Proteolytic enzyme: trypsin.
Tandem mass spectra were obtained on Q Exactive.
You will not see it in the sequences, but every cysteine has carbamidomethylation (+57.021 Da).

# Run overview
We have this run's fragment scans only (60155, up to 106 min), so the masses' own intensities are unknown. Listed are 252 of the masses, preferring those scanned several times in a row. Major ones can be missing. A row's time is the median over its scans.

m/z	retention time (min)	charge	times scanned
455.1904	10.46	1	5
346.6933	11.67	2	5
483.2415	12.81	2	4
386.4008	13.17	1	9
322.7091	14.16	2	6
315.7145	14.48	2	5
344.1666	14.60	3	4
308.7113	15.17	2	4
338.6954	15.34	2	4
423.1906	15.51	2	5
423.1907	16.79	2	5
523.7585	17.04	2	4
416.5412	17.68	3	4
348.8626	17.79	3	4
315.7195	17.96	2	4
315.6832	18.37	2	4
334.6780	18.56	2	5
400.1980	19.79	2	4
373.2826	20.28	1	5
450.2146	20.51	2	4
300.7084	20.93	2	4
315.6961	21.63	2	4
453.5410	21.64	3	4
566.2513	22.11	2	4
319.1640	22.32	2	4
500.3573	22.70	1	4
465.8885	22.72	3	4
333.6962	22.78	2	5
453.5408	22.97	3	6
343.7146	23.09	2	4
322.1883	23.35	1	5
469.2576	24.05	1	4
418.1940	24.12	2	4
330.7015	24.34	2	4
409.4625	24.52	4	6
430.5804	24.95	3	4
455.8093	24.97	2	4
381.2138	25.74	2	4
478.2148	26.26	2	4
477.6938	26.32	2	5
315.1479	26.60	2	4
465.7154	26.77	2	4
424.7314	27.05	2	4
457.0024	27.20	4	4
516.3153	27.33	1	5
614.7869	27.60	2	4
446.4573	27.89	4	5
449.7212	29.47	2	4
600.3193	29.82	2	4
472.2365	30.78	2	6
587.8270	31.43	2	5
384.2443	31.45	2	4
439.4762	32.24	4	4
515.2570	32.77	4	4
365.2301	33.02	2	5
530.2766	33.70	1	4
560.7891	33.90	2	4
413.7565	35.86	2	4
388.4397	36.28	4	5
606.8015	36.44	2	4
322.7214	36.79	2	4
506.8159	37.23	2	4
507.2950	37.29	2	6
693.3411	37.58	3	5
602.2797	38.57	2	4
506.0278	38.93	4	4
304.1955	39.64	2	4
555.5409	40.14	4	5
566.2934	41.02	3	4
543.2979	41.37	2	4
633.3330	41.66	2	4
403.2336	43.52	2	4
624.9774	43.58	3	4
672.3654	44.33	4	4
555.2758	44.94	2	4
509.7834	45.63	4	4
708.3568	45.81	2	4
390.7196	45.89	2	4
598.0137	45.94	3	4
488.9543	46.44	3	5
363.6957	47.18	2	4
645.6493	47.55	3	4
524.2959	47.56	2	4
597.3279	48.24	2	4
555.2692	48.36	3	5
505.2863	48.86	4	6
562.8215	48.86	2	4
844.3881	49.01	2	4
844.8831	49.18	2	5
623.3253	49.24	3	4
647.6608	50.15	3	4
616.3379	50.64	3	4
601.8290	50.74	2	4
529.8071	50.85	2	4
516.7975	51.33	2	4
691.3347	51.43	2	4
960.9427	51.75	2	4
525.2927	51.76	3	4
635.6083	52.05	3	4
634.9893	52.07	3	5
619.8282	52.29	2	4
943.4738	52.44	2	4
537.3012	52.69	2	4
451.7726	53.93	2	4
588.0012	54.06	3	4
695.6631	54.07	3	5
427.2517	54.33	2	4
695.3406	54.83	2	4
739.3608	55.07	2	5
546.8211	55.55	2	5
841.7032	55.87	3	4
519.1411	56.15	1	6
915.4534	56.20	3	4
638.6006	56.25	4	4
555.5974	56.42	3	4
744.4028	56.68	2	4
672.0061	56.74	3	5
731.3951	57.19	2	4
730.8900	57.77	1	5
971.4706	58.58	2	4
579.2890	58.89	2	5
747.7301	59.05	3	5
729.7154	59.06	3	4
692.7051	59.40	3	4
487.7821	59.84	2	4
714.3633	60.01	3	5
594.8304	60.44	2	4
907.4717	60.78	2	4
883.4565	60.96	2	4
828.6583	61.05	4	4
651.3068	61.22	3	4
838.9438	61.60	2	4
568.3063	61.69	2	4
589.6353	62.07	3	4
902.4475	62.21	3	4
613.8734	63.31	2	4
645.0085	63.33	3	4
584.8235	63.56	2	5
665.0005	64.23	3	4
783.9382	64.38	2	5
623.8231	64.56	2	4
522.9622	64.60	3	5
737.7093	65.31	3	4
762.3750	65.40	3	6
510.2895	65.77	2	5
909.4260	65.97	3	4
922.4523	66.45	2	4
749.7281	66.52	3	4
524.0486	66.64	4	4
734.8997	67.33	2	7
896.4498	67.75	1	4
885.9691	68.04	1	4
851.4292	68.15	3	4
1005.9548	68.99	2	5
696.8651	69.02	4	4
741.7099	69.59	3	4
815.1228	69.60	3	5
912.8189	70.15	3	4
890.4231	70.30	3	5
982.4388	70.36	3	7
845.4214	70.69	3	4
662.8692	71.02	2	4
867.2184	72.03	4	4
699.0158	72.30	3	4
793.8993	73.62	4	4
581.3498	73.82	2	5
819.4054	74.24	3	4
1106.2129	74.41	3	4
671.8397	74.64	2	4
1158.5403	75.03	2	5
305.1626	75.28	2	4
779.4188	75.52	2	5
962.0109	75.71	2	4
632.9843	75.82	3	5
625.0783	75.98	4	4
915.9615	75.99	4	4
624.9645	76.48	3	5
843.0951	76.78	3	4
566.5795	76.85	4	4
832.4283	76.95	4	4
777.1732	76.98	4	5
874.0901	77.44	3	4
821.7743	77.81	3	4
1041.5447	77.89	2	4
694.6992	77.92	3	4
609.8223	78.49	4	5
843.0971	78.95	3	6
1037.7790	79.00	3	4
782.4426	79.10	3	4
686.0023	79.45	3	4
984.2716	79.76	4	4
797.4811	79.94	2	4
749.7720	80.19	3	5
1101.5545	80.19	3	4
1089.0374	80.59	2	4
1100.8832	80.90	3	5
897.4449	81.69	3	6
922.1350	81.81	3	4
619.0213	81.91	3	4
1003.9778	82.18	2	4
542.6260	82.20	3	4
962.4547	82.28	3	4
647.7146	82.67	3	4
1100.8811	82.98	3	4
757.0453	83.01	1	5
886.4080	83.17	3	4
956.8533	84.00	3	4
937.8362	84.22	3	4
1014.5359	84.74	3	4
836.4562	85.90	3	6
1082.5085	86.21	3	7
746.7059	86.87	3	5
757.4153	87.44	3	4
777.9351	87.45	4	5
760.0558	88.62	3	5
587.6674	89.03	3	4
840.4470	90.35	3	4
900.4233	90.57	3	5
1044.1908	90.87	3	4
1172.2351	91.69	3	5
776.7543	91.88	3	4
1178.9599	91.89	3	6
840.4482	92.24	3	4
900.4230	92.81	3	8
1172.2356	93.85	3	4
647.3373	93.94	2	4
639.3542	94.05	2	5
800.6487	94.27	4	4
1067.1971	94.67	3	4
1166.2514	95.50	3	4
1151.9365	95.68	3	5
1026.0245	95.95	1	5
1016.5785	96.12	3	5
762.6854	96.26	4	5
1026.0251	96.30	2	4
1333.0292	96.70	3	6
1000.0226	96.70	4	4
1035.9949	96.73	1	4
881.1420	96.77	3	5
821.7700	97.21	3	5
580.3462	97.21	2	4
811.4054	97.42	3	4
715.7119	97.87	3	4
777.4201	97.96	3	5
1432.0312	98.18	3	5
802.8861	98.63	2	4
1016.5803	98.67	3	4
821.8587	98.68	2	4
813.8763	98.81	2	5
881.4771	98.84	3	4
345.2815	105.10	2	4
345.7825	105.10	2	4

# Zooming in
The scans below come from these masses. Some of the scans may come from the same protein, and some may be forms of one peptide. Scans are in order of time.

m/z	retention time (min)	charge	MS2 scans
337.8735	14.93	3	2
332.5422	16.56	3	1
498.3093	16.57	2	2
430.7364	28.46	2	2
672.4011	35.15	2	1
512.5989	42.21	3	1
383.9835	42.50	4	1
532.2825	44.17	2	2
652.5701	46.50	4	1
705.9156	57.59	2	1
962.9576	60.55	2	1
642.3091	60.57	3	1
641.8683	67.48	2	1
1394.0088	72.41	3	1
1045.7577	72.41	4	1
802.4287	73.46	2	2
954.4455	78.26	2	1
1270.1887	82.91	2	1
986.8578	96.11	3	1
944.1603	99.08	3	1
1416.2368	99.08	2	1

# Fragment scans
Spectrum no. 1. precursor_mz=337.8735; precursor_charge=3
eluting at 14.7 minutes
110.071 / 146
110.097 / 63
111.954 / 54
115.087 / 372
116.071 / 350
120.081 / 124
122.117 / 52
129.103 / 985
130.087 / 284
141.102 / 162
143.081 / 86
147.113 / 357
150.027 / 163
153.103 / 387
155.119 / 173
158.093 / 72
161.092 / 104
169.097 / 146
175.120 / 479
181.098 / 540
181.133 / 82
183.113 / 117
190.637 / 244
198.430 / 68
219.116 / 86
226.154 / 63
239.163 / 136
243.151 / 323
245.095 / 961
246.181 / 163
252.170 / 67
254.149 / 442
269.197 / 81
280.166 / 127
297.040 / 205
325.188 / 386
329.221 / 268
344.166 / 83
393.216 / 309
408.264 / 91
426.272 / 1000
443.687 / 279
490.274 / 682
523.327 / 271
Identified fragments:
129.103 → b2 2+
130.087 → y1-NH3
147.113 → y1
246.181 → y2
329.221 → y3-CH4SO
344.166 → internal PM[+15.9949]V
393.216 → y3
408.264 → b4-NH3
426.272 → y4-CH4SO
490.274 → y4
523.327 → y5-CH4SO
Proposed sequence: KKPAPPM[+15.9949]VK 99%

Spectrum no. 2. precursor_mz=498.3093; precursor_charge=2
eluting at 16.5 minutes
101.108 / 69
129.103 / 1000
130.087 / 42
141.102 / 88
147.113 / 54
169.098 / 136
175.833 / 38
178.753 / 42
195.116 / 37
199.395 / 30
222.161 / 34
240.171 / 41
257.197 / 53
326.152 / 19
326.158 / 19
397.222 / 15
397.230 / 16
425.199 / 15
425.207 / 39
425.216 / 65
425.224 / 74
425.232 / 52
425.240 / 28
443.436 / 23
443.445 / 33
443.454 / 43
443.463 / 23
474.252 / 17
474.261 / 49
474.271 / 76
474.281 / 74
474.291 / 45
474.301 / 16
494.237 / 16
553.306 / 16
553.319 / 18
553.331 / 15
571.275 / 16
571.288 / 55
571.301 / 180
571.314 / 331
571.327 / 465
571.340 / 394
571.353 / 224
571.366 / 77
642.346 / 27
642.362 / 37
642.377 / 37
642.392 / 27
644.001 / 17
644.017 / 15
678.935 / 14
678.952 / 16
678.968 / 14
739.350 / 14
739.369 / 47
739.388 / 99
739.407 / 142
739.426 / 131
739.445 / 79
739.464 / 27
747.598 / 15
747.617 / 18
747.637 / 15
Identified fragments:
101.108 → a1
129.103 → y1-H2O
130.087 → y1-NH3
147.113 → y1
240.171 → b2-NH3
257.197 → b2
474.271 → y4
571.327 → y5
642.362 → y6
739.426 → y7
Proposed sequence: KKPAPPMVK 99%

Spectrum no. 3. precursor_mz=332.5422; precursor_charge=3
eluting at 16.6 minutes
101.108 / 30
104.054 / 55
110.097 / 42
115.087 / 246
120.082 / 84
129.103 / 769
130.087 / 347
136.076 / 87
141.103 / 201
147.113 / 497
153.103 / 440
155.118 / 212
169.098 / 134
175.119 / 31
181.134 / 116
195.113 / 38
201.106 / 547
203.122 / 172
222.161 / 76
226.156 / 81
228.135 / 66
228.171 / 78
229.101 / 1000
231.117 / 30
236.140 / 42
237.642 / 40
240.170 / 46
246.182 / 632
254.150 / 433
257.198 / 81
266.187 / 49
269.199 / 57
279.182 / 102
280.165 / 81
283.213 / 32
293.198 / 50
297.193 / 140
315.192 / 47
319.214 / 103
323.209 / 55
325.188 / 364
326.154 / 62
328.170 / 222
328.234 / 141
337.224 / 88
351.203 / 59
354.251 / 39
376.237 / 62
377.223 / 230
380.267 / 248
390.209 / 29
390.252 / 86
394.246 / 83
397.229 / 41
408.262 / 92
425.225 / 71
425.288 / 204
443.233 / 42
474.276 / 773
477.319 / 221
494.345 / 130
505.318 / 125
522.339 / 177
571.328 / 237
Same neutral mass as scan 2, in a different charge state and at about the same time. Recurring here: that scan's b2, y1, y4 and y5.
Identified fragments:
101.108 → a1
104.054 → imm. M
129.103 → b2 2+
130.087 → y1-NH3
147.113 → y1
228.171 → y2-H2O
237.642 → y4 2+
240.170 → b2-NH3
246.182 → y2
257.198 → b2
297.193 → internal KPA
326.154 → internal PPM
328.170 → internal PMV
337.224 → b3-NH3
354.251 → b3
377.223 → y3
394.246 → internal KPAP
408.262 → b4-NH3
425.225 → internal PPMV
425.288 → b4
474.276 → y4
494.345 → a5
505.318 → b5-NH3
522.339 → b5
571.328 → y5
Proposed sequence: KKPAPPMVK 99%

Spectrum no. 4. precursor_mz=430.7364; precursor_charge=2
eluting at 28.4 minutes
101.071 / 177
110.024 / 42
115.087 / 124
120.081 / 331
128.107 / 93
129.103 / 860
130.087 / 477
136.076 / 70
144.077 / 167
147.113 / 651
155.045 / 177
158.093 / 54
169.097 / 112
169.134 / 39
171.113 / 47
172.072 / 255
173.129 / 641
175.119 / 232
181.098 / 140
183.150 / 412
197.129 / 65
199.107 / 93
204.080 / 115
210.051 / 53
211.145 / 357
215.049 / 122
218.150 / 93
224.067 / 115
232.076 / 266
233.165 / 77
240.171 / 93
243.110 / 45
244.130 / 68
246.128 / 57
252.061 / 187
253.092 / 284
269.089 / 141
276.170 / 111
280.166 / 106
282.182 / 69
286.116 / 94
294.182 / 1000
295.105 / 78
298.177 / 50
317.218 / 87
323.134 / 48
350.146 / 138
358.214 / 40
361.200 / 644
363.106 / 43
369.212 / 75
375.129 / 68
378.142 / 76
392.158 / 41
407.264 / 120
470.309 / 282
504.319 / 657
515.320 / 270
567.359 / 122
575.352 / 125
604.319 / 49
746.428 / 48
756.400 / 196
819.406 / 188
Identified fragments:
120.081 → imm. F
129.103 → y1-H2O
130.087 → y1-NH3
144.077 → a2
147.113 → y1
155.045 → b2-NH3
172.072 → b2
243.110 → internal GNA
269.089 → b3-NH3
276.170 → y2-H2O
282.182 → internal API
286.116 → b3
294.182 → y2
358.214 → internal PIF
407.264 → y3
504.319 → y4
575.352 → y5
746.428 → y7
Proposed sequence: NGNAPIFK 99%

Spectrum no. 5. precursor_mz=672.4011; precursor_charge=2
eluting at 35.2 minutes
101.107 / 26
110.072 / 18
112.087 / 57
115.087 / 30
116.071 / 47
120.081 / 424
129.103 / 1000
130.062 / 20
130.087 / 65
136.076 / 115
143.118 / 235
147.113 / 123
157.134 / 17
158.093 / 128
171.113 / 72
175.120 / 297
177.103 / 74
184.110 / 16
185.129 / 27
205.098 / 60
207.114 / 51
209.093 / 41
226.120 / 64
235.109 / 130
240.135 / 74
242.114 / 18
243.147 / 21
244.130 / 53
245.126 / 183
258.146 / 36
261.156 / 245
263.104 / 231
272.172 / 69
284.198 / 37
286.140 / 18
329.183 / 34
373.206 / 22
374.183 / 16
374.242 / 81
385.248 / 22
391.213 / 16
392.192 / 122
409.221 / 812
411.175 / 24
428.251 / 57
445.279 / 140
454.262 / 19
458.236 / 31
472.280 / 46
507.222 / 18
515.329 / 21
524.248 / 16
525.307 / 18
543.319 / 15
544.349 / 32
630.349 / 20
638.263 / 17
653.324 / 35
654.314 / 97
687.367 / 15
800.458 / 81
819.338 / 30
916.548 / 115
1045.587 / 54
Identified fragments:
101.107 → imm. K
129.103 → y1-H2O
130.087 → y1-NH3
143.118 → a2
147.113 → y1
171.113 → b2
243.147 → y2-H2O
244.130 → y2-NH3
261.156 → y2
284.198 → internal IVA
329.183 → internal KEA
373.206 → internal ASTI
374.242 → y3
385.248 → internal TIVA
428.251 → b4
445.279 → y4
544.349 → y5
687.367 → b7
800.458 → b8
916.548 → y9
1045.587 → y10
Proposed sequence: GIKEASTIVAINK 99%

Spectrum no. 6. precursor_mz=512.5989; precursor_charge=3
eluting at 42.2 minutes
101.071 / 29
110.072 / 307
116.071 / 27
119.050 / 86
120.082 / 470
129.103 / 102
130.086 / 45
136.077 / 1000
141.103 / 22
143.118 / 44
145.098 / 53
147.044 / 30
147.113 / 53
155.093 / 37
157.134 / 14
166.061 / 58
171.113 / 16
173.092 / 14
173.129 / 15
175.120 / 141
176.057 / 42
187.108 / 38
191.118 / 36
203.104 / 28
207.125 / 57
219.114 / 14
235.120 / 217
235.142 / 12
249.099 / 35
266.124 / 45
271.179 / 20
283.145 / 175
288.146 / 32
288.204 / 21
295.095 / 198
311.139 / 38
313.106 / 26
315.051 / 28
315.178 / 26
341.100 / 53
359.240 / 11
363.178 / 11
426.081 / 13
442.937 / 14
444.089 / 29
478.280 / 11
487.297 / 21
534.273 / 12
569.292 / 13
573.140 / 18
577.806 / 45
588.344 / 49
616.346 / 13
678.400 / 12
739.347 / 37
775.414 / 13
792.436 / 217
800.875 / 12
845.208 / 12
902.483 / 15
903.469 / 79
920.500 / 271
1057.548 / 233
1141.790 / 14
Identified fragments:
101.071 → imm. Q
110.072 → imm. H
120.082 → imm. F
136.077 → imm. Y
175.120 → y1
191.118 → internal FA-CO
207.125 → internal PH-CO
219.114 → internal FA
235.120 → internal PH
266.124 → internal HQ
271.179 → y2-NH3
283.145 → a2
288.204 → y2
311.139 → b2
359.240 → y3
363.178 → internal PHQ
487.297 → y4
569.292 → y10-NH3 2+
577.806 → y10 2+
588.344 → y5
775.414 → y7-NH3
792.436 → y7
902.483 → y8-H2O
903.469 → y8-NH3
920.500 → y8
1057.548 → y9
Proposed sequence: YFAPHQGFTQALR 99%

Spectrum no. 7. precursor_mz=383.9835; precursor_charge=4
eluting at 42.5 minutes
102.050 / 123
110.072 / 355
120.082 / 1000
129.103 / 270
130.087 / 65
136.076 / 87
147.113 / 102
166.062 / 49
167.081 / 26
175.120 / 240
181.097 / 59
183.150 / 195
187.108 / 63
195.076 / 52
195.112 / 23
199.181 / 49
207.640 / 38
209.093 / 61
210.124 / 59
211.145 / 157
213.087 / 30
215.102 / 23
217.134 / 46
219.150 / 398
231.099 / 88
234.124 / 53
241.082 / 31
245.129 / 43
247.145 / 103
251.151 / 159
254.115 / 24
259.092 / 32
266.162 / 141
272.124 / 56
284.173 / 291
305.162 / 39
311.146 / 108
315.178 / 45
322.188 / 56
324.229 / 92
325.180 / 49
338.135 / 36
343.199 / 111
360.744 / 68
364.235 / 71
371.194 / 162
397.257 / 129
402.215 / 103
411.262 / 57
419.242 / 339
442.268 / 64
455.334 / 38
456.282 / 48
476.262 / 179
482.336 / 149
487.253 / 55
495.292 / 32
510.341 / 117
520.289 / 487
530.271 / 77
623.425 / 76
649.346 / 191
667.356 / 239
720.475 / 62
Identified fragments:
110.072 → imm. H
129.103 → y1-H2O
130.087 → y1-NH3
147.113 → y1
211.145 → b2-NH3
266.162 → y2-H2O
284.173 → y2
324.229 → internal PLI
343.199 → b3
360.744 → y6 2+
364.235 → internal IIH
397.257 → y3
442.268 → b4
456.282 → internal KDVL
510.341 → y4
623.425 → y5
720.475 → y6
Proposed sequence: VKDVLEEPLIIHK 99%

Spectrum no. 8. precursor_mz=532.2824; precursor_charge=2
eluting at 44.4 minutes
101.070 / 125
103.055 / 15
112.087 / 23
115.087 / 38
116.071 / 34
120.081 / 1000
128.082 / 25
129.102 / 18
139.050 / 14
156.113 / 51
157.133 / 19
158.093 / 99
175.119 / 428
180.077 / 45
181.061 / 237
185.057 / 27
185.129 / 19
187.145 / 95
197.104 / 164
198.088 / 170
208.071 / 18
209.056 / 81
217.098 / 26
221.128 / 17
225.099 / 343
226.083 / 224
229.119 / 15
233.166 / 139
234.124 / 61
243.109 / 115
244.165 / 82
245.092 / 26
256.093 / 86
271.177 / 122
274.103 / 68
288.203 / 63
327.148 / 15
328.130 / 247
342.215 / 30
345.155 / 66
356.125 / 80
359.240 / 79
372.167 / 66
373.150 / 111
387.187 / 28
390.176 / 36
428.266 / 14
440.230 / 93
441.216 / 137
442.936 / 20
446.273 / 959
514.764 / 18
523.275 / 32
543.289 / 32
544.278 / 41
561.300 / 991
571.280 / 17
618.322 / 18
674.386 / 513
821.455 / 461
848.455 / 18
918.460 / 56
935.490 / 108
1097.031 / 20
Identified fragments:
101.070 → a1
112.087 → imm. R-NH3
120.081 → imm. F
157.133 → internal AI-CO
158.093 → y1-NH3
175.119 → y1
185.129 → internal AI
225.099 → b2-H2O
226.083 → b2-NH3
229.119 → internal ID
243.109 → b2
256.093 → internal DSA-H2O
271.177 → y2-NH3
274.103 → internal DSA
288.203 → y2
342.215 → y3-NH3
359.240 → y3
372.167 → b3-H2O
373.150 → b3-NH3
387.187 → internal IDSA
390.176 → b3
428.266 → y4-H2O
446.273 → y4
523.275 → precursor-H2O 2+
543.289 → y5-H2O
544.278 → y5-NH3
561.300 → y5
674.386 → y6
821.455 → y7
918.460 → y8-NH3
935.490 → y8
Proposed sequence: QNFIDSAIR 99%

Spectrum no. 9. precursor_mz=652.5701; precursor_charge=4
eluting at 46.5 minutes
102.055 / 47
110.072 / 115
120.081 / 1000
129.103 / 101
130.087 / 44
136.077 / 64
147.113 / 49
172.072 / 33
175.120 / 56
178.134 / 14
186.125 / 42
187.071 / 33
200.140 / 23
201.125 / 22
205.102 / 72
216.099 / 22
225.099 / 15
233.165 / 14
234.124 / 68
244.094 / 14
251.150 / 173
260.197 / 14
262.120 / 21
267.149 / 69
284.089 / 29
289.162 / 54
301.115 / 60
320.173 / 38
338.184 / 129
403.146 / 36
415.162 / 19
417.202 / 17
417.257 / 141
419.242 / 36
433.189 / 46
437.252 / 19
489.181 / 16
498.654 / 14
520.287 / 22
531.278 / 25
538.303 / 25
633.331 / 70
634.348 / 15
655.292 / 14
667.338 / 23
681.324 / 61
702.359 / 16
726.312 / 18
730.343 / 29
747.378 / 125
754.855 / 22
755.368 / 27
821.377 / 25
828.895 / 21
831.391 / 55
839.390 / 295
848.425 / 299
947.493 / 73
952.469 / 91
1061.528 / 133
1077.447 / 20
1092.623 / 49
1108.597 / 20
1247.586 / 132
Identified fragments:
102.055 → imm. E
110.072 → imm. H
120.081 → imm. F
172.072 → internal NG
175.120 → y1
187.071 → internal EG
201.125 → internal VT
216.099 → internal TN
225.099 → internal HS
234.124 → internal FN-CO
244.094 → internal EN
251.150 → b2
262.120 → internal FN
289.162 → y2
301.115 → internal NGE
320.173 → b3-H2O
338.184 → b3
403.146 → internal TEGD
417.202 → internal SVTE
417.257 → y3
419.242 → b4-H2O
437.252 → b4
520.287 → b5-H2O
531.278 → y9 2+
538.303 → b5
633.331 → y5
667.338 → b6
681.324 → y12 2+
730.343 → y6-NH3
747.378 → y6
754.855 → y13 2+
821.377 → b8-H2O
831.391 → y7-NH3
839.390 → b8
848.425 → y7
947.493 → y8
952.469 → b9
1061.528 → y9
1247.586 → y11
Proposed sequence: LHSVTEGDIFFNGENVTNTDKNR 99%

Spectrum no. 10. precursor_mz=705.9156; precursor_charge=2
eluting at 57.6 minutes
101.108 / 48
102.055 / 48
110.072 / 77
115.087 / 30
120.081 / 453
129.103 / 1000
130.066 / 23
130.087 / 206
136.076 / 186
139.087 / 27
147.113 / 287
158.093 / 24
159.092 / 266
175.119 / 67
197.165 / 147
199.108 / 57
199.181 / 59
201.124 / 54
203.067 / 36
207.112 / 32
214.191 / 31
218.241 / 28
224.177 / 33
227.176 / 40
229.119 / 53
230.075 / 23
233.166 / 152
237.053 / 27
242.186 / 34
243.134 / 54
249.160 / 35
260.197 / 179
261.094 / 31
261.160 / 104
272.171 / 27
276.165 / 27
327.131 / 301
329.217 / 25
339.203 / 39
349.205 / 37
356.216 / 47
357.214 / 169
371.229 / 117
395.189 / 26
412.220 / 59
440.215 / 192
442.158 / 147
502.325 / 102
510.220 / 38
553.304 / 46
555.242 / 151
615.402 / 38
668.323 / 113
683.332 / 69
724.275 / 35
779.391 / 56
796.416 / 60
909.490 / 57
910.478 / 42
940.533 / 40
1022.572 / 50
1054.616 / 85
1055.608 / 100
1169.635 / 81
Identified fragments:
101.108 → a1
102.055 → imm. E
129.103 → y1-H2O
130.087 → y1-NH3
147.113 → y1
214.191 → a2
224.177 → b2-H2O
242.186 → b2
260.197 → y2
327.131 → internal DPN
329.217 → a3
339.203 → b3-H2O
356.216 → internal ILE
357.214 → b3
371.229 → y3-H2O
440.215 → internal IDPN
442.158 → internal DPND
502.325 → y4
615.402 → y5
683.332 → b6
779.391 → b7-NH3
796.416 → b7
909.490 → b8
940.533 → y8-NH3
1022.572 → b9
1054.616 → y9
1169.635 → y10
Proposed sequence: KIDPNDIILELK 99%

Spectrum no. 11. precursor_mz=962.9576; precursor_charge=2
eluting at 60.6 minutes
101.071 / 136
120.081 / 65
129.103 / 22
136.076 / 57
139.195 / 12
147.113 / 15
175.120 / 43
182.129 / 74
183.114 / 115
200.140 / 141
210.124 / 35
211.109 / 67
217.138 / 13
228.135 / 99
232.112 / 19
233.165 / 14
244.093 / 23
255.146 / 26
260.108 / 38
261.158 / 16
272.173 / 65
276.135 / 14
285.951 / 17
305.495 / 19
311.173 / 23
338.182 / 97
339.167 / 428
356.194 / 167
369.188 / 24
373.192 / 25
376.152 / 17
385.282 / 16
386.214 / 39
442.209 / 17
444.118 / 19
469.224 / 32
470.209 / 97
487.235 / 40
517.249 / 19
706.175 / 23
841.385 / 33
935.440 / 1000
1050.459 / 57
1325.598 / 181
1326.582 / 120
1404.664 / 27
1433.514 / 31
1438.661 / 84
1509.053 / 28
Identified fragments:
101.071 → a1
120.081 → imm. F
136.076 → imm. Y
175.120 → y1
200.140 → a2
210.124 → b2-H2O
211.109 → b2-NH3
228.135 → b2
232.112 → internal QM-CO
233.165 → internal IF-CO
244.093 → internal QD
255.146 → y2-NH3
260.108 → internal QM
261.158 → internal IF
272.173 → y2
276.135 → internal FQ
338.182 → b3-H2O
339.167 → b3-NH3
356.194 → b3
369.188 → y3-NH3
373.192 → internal QMI
376.152 → internal DPY
386.214 → y3
469.224 → b4-H2O
470.209 → b4-NH3
487.235 → b4
517.249 → y4
935.440 → y8
1050.459 → y9
1325.598 → y11
1438.661 → y12
Proposed sequence: QVQMIFQDPYASMNPR 99%

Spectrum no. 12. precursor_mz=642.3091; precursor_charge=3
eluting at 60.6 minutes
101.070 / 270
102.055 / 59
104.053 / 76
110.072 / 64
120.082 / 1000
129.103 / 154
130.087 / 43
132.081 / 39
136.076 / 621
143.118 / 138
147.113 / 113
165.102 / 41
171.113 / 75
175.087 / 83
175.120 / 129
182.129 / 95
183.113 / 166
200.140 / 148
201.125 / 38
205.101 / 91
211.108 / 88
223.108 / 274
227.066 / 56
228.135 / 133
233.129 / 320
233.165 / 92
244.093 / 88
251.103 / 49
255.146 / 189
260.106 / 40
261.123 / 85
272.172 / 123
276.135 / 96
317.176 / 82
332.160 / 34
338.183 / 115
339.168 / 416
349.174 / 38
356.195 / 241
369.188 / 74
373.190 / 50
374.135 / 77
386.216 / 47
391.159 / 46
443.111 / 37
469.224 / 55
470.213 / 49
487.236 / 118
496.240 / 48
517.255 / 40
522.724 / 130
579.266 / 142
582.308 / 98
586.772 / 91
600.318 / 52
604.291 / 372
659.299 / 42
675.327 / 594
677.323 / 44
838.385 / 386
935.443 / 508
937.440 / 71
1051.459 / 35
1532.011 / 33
The same neutral mass as scan 11, in a different charge state and at about the same time. Recurring here: that scan's b2, b3, b4, y1, y2, y3, y4 and y8.
Identified fragments:
101.070 → a1
104.053 → imm. M
120.082 → imm. F
136.076 → imm. Y
175.120 → y1
200.140 → a2
211.108 → b2-NH3
228.135 → b2
233.129 → internal PY-CO
244.093 → internal QD
255.146 → y2-NH3
260.106 → internal QM
261.123 → internal PY
272.172 → y2
276.135 → internal FQ
332.160 → internal PYA
338.183 → b3-H2O
339.168 → b3-NH3
356.195 → b3
369.188 → y3-NH3
373.190 → internal QMI
386.216 → y3
469.224 → b4-H2O
470.213 → b4-NH3
487.236 → b4
517.255 → y4
582.308 → b5-H2O
600.318 → b5
604.291 → y5
675.327 → y6
838.385 → y7
935.443 → y8
Proposed sequence: QVQMIFQDPYASMNPR 99%

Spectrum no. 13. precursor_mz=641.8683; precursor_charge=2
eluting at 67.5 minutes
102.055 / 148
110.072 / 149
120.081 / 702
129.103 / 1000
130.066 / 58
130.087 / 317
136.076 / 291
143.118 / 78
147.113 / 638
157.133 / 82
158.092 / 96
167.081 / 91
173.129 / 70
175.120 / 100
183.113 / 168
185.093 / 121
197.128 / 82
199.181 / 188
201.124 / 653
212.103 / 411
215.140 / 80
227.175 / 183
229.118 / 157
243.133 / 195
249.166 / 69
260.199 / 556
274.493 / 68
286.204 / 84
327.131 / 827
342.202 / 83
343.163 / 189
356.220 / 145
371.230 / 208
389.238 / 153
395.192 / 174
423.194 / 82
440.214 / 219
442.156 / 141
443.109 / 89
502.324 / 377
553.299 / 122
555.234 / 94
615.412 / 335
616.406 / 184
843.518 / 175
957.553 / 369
Compared with scan 10, the neutral mass is about 128.09 Da lighter. Recurring here: scan 10's y1, y2, y4 and y5. Moved by the same mass: scan 10's b3 to 229.118 (b2 here), b6 to 555.234 (b5 here).
Identified fragments:
102.055 → imm. E
129.103 → y1-H2O
130.087 → y1-NH3
147.113 → y1
199.181 → internal II-CO
201.124 → a2
212.103 → internal PN
215.140 → internal LE-CO
227.175 → internal II
229.118 → b2
243.133 → internal LE
260.199 → y2
327.131 → internal DPN
342.202 → internal DII
343.163 → internal NDI
356.220 → internal ILE
371.230 → y3-H2O
389.238 → y3
423.194 → b4-NH3
440.214 → b4
442.156 → internal DPND
502.324 → y4
553.299 → internal PNDII
555.234 → b5
615.412 → y5
843.518 → y7
957.553 → y8
Proposed sequence: IDPNDIILELK 99%

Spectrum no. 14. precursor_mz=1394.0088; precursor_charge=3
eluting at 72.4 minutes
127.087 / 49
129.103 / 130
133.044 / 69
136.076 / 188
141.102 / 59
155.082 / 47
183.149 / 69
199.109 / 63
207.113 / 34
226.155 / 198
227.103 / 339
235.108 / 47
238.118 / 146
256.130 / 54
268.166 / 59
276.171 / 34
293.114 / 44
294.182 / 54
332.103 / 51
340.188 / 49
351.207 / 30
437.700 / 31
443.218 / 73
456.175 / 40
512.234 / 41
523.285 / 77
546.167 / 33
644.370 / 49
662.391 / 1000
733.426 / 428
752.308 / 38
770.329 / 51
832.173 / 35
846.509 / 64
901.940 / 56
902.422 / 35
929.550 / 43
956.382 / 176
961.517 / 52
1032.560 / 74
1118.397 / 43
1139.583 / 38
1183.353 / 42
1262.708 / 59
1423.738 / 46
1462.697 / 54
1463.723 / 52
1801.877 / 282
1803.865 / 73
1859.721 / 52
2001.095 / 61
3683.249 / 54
Identified fragments:
127.087 → internal GP-CO
129.103 → y1-H2O
133.044 → imm. C(cam)
136.076 → imm. Y
141.102 → a2
155.082 → internal GP
199.109 → internal PE-CO
207.113 → internal AY-CO
226.155 → internal PK
227.103 → internal PE
235.108 → internal AY
238.118 → internal PGT-H2O
256.130 → internal PGT
268.166 → internal PIG
276.171 → y2-H2O
293.114 → internal YE
294.182 → y2
332.103 → internal CNG
456.175 → internal YEY
512.234 → internal PELGD
523.285 → b5
644.370 → y6-H2O
662.391 → y6
733.426 → b7
846.509 → y8
961.517 → y9
1032.560 → y10
1262.708 → b12
1462.697 → y14
1801.877 → y17
Proposed sequence: APKPEPIGPIYVCNGCAYEYVPELGDEEADIAPGTLFK 90%

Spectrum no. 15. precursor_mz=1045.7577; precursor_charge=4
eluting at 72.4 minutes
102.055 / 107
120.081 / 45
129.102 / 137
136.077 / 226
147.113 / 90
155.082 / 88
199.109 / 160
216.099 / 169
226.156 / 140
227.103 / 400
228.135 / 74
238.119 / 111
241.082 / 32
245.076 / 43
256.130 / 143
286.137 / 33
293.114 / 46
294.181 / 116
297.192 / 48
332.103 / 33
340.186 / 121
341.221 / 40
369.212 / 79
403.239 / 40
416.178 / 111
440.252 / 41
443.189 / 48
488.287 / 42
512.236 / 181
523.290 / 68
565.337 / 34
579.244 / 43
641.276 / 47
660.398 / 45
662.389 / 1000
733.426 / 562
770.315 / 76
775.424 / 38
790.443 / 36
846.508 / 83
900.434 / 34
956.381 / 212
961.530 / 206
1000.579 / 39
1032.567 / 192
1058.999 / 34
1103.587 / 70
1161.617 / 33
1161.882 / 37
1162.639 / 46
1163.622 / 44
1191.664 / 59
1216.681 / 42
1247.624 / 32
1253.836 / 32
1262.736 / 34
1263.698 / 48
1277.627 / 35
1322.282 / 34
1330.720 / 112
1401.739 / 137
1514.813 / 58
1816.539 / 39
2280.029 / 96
Same neutral mass as scan 14, at another charge and at about the same time. The peaks in common include scan 14's b5, b7, y2, y6, y8, y9 and y10.
Identified fragments:
102.055 → imm. E
120.081 → imm. F
129.102 → y1-H2O
136.077 → imm. Y
147.113 → y1
155.082 → internal GP
199.109 → internal PE-CO
226.156 → internal PK
227.103 → internal PE
238.119 → internal PGT-H2O
245.076 → internal DE
256.130 → internal PGT
286.137 → internal LGD
293.114 → internal YE
294.181 → y2
297.192 → b3
332.103 → internal CNG
340.186 → internal EPI
369.212 → internal PGTL
512.236 → internal PELGD
523.290 → b5
565.337 → y5
641.276 → internal PELGDE
662.389 → y6
733.426 → b7
790.443 → b8
846.508 → y8
961.530 → y9
1000.579 → b10
1032.567 → y10
1058.999 → b19 2+
1161.617 → y11
1262.736 → b12
2280.029 → b20
Proposed sequence: APKPEPIGPIYVCNGCAYEYVPELGDEEADIAPGTLFK 90%

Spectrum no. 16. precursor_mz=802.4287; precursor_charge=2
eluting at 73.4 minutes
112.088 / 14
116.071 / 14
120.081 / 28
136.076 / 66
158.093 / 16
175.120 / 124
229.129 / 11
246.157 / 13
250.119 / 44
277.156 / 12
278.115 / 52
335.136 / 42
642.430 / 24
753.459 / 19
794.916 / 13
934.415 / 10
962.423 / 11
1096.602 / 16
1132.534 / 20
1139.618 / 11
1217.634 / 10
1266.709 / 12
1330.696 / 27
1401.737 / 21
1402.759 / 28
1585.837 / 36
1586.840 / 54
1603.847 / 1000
Identified fragments:
112.088 → imm. R-NH3
120.081 → imm. F
158.093 → y1-NH3
175.120 → y1
229.129 → y2-NH3
246.157 → y2
1603.847 → precursor
Proposed sequence: NTLFQAIVDNELAR 45% or other 55%

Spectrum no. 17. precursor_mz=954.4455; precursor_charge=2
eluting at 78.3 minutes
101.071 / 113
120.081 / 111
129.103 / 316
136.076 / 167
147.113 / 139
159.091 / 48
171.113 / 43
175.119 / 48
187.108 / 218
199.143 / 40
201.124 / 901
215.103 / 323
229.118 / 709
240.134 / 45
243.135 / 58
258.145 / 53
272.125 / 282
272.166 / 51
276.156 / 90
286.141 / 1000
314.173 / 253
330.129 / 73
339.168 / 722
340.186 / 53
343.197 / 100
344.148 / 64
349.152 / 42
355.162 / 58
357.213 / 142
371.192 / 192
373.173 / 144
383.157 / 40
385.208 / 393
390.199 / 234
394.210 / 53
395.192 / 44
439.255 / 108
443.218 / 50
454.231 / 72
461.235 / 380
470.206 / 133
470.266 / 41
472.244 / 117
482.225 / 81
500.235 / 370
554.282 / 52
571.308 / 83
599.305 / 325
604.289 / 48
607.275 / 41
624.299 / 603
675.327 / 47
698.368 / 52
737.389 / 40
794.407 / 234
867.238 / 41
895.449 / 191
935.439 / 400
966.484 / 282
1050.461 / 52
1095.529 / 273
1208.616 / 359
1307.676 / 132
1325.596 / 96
Relative to scan 11, the neutral mass is about 17.02 Da lighter. Recurring here: scan 11's y1, y2, y8, y9 and y11. Moved by the same mass: scan 11's b3 to 339.168, b4 to 470.206.
Identified fragments:
101.071 → imm. Q
120.081 → imm. F
136.076 → imm. Y
175.119 → y1
272.166 → y2
339.168 → b3
470.206 → b4
500.235 → y4-NH3
604.289 → y5
675.327 → y6
935.439 → y8
1050.461 → y9
1325.596 → y11
Proposed sequence: [-17.0265]-QVQMIFQDPYASMNPR 99%
Looks chimeric with: DLGVDVVIEATGIYANEK, charge 2, m/z 953.50; its peaks: y1 147.113, b2 229.118, y2 276.156, b3 286.141, b4 385.208, y3 390.199, y4 461.235, b6 599.305, y5 624.299, y6 737.389, y7 794.407, y8 895.449, y9 966.484, y10 1095.529, y11 1208.616

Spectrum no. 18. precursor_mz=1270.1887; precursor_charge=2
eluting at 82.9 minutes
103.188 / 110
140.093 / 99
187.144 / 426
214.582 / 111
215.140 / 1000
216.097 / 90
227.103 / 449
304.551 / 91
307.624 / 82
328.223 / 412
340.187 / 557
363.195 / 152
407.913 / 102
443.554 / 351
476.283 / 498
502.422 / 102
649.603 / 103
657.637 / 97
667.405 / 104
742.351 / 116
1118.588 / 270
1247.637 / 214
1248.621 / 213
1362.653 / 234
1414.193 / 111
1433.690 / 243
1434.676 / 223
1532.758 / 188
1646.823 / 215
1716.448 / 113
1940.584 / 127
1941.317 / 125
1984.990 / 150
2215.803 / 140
Identified fragments:
187.144 → a2
215.140 → b2
227.103 → internal PE
328.223 → b3
340.187 → internal PEL
363.195 → y3
476.283 → y4
1118.588 → y10
1247.637 → y11
1362.653 → y12
1433.690 → y13
1532.758 → y14
Proposed sequence: TLILNPELIVADEPVSMIDLSTR 80% or TLILNPEIIVADEPVSMIDLSTR 10%
The I/L forms fit the peaks equally well.

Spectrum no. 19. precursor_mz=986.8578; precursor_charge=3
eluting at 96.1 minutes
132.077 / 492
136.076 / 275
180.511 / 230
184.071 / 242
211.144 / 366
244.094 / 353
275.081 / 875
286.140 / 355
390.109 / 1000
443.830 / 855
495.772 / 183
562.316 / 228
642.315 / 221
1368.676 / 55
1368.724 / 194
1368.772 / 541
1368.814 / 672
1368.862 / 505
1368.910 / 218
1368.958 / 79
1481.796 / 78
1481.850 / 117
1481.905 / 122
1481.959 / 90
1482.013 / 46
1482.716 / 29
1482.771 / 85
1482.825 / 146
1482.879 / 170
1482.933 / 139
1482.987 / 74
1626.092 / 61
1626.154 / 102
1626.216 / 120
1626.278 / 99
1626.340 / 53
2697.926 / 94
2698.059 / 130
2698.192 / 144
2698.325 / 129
Identified fragments:
136.076 → imm. Y
275.081 → b2
286.140 → internal IGD
390.109 → b3
562.316 → y5
1368.814 → y12
1481.905 → y13
Proposed sequence: NCDYGIIGDINEILPLLIQELGTEKK 60% or other 40%

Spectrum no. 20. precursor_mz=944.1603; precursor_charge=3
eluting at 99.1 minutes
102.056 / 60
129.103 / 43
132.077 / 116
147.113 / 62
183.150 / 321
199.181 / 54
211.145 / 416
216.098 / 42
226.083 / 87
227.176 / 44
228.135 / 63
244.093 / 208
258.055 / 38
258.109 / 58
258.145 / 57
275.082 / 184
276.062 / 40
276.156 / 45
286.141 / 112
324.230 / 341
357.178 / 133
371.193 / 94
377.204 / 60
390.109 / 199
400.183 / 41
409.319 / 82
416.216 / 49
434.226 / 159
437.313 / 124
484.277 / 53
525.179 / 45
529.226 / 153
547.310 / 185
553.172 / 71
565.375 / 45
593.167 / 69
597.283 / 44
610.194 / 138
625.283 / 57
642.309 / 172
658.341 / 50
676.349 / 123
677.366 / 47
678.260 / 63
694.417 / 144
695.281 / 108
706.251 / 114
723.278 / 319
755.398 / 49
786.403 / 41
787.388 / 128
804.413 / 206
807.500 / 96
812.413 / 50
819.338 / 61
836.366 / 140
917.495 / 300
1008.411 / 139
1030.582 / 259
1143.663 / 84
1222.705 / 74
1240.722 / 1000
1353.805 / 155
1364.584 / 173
Identified fragments:
102.056 → imm. E
129.103 → y1-H2O
147.113 → y1
183.150 → internal LP-CO
199.181 → internal II-CO
211.145 → internal LP
216.098 → internal NE-CO
226.083 → internal NE-H2O
227.176 → internal II
228.135 → internal IN
244.093 → internal NE
258.055 → b2-NH3
258.109 → internal QE
258.145 → y2-H2O
275.082 → b2
276.156 → y2
286.141 → internal IGD
324.230 → internal ILP
357.178 → internal INE
371.193 → internal IQE
377.204 → y3
390.109 → b3
400.183 → internal GDIN
416.216 → y4-H2O
434.226 → y4
437.313 → internal ILPL
484.277 → internal LIQE
525.179 → a4
547.310 → y5
553.172 → b4
565.375 → internal PLLIQ
593.167 → b5-NH3
610.194 → b5
658.341 → y6-H2O
676.349 → y6
694.417 → internal PLLIQE
695.281 → a6
706.251 → b6-NH3
723.278 → b6
786.403 → y7-H2O
787.388 → y7-NH3
804.413 → y7
819.338 → b7-NH3
836.366 → b7
917.495 → y8
1008.411 → b9
1030.582 → y9
1143.663 → y10
1222.705 → y11-H2O
1240.722 → y11
1353.805 → y12
1364.584 → b12
Proposed sequence: NCDYGIIGDINEILPLLIQELGTEK 99%

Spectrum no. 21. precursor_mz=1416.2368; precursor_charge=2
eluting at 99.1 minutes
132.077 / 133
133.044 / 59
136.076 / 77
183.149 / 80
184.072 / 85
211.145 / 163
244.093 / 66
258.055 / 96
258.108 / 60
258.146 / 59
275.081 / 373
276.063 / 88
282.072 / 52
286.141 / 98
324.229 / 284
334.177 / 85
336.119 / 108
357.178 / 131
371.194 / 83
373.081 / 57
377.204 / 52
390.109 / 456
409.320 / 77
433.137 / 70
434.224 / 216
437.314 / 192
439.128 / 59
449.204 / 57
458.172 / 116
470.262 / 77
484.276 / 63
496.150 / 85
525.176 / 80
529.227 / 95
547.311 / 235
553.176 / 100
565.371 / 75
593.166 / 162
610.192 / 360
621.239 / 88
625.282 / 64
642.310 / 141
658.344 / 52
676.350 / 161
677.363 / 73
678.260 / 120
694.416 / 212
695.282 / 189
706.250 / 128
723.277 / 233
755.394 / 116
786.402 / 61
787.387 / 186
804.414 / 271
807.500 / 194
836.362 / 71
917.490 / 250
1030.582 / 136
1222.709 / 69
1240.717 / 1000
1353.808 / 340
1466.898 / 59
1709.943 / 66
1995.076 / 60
Identified fragments:
133.044 → imm. C(cam)
136.076 → imm. Y
183.149 → internal LP-CO
211.145 → internal LP
244.093 → internal NE
258.055 → b2-NH3
258.108 → internal QE
258.146 → y2-H2O
275.081 → b2
286.141 → internal IGD
324.229 → internal ILP
334.177 → internal YGI
336.119 → internal DYG
357.178 → internal INE
371.194 → internal IQE
373.081 → b3-NH3
377.204 → y3
390.109 → b3
434.224 → y4
437.314 → internal ILPL
439.128 → internal CDY
449.204 → internal DYGI
470.262 → internal INEI
484.276 → internal LIQE
496.150 → internal CDYG
525.176 → a4
547.311 → y5
553.176 → b4
565.371 → internal PLLIQ
593.166 → b5-NH3
610.192 → b5
658.344 → y6-H2O
676.350 → y6
694.416 → internal PLLIQE
695.282 → a6
706.250 → b6-NH3
723.277 → b6
786.402 → y7-H2O
787.387 → y7-NH3
804.414 → y7
836.362 → b7
917.490 → y8
1030.582 → y9
1222.709 → y11-H2O
1240.717 → y11
1353.808 → y12
1466.898 → y13
1709.943 → y15
1995.076 → y18
Proposed sequence: NCDYGIIGDINEILPLLIQELGTEK isolated at M+1 99%

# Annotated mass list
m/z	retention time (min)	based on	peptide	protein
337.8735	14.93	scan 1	KKPAPPM[+15.9949]VK	Cyclohex-1-ene-1-carbonyl-CoA dehydrogenase (A0A0B7GZ80)
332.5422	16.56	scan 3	KKPAPPMVK	Cyclohex-1-ene-1-carbonyl-CoA dehydrogenase (A0A0B7GZ80)
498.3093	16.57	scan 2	KKPAPPMVK	Cyclohex-1-ene-1-carbonyl-CoA dehydrogenase (A0A0B7GZ80)
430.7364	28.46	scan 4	NGNAPIFK	Cyclohex-1-ene-1-carbonyl-CoA dehydrogenase (A0A0B7GZ80)
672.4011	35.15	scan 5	GIKEASTIVAINK	Cyclohex-1-ene-1-carbonyl-CoA dehydrogenase (A0A0B7GZ80)
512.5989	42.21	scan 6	YFAPHQGFTQALR	ABC transporter ATP-binding protein (A0AAE6ISG5)
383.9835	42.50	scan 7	VKDVLEEPLIIHK	ABC transporter ATP-binding protein (A0AAE6ISG5)
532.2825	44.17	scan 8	QNFIDSAIR	Cyclohex-1-ene-1-carbonyl-CoA dehydrogenase (A0A0B7GZ80)
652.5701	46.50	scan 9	LHSVTEGDIFFNGENVTNTDKNR	ABC transporter ATP-binding protein (A0AAE6ISG5)
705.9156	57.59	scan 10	KIDPNDIILELK	ABC transporter ATP-binding protein (A0AAE6ISG5)
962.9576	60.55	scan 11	QVQMIFQDPYASMNPR	ABC transporter ATP-binding protein (A0AAE6ISG5)
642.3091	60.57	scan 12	QVQMIFQDPYASMNPR	ABC transporter ATP-binding protein (A0AAE6ISG5)
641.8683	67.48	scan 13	IDPNDIILELK	ABC transporter ATP-binding protein (A0AAE6ISG5)
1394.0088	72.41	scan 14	APKPEPIGPIYVCNGCAYEYVPELGDEEADIAPGTLFK	Cyclohex-1-ene-1-carbonyl-CoA dehydrogenase (A0A0B7GZ80)
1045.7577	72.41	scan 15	APKPEPIGPIYVCNGCAYEYVPELGDEEADIAPGTLFK	Cyclohex-1-ene-1-carbonyl-CoA dehydrogenase (A0A0B7GZ80)
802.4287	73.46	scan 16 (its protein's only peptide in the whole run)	NTLFQAIVDNELAR (only a guess)	mutL, if the peptide is right (rests on one peptide)
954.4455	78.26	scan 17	[-17.0265]-QVQMIFQDPYASMNPR	ABC transporter ATP-binding protein (A0AAE6ISG5)
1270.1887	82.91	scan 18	TLILNPELIVADEPVSMIDLSTR (I or L uncertain)	ABC transporter ATP-binding protein (A0AAE6ISG5)
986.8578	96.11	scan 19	NCDYGIIGDINEILPLLIQELGTEKK (uncertain)	Cyclohex-1-ene-1-carbonyl-CoA dehydrogenase (A0A0B7GZ80), if the peptide is right
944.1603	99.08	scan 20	NCDYGIIGDINEILPLLIQELGTEK	Cyclohex-1-ene-1-carbonyl-CoA dehydrogenase (A0A0B7GZ80)
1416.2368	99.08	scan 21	NCDYGIIGDINEILPLLIQELGTEK isolated at M+1	Cyclohex-1-ene-1-carbonyl-CoA dehydrogenase (A0A0B7GZ80)

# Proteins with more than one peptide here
- Scans 1, 2, 3, 4, 5, 8, 14, 15, 20 and 21: 6 peptides of Cyclohex-1-ene-1-carbonyl-CoA dehydrogenase (FUT82_13575, A0A0B7GZ80, Treponema phagedenis). These scans cover residues 520-574, 580-617 and 633-641 of its 643 residues. Scan 19 may belong here too.
- Scans 6, 7, 9, 10, 11, 12, 13, 17 and 18: 7 peptides of ABC transporter ATP-binding protein (FUT82_05575, A0AAE6ISG5, Treponema phagedenis). These scans cover residues 12-23, 28-40, 83-105, 112-127, 130-142 and 190-212 of its 350 residues.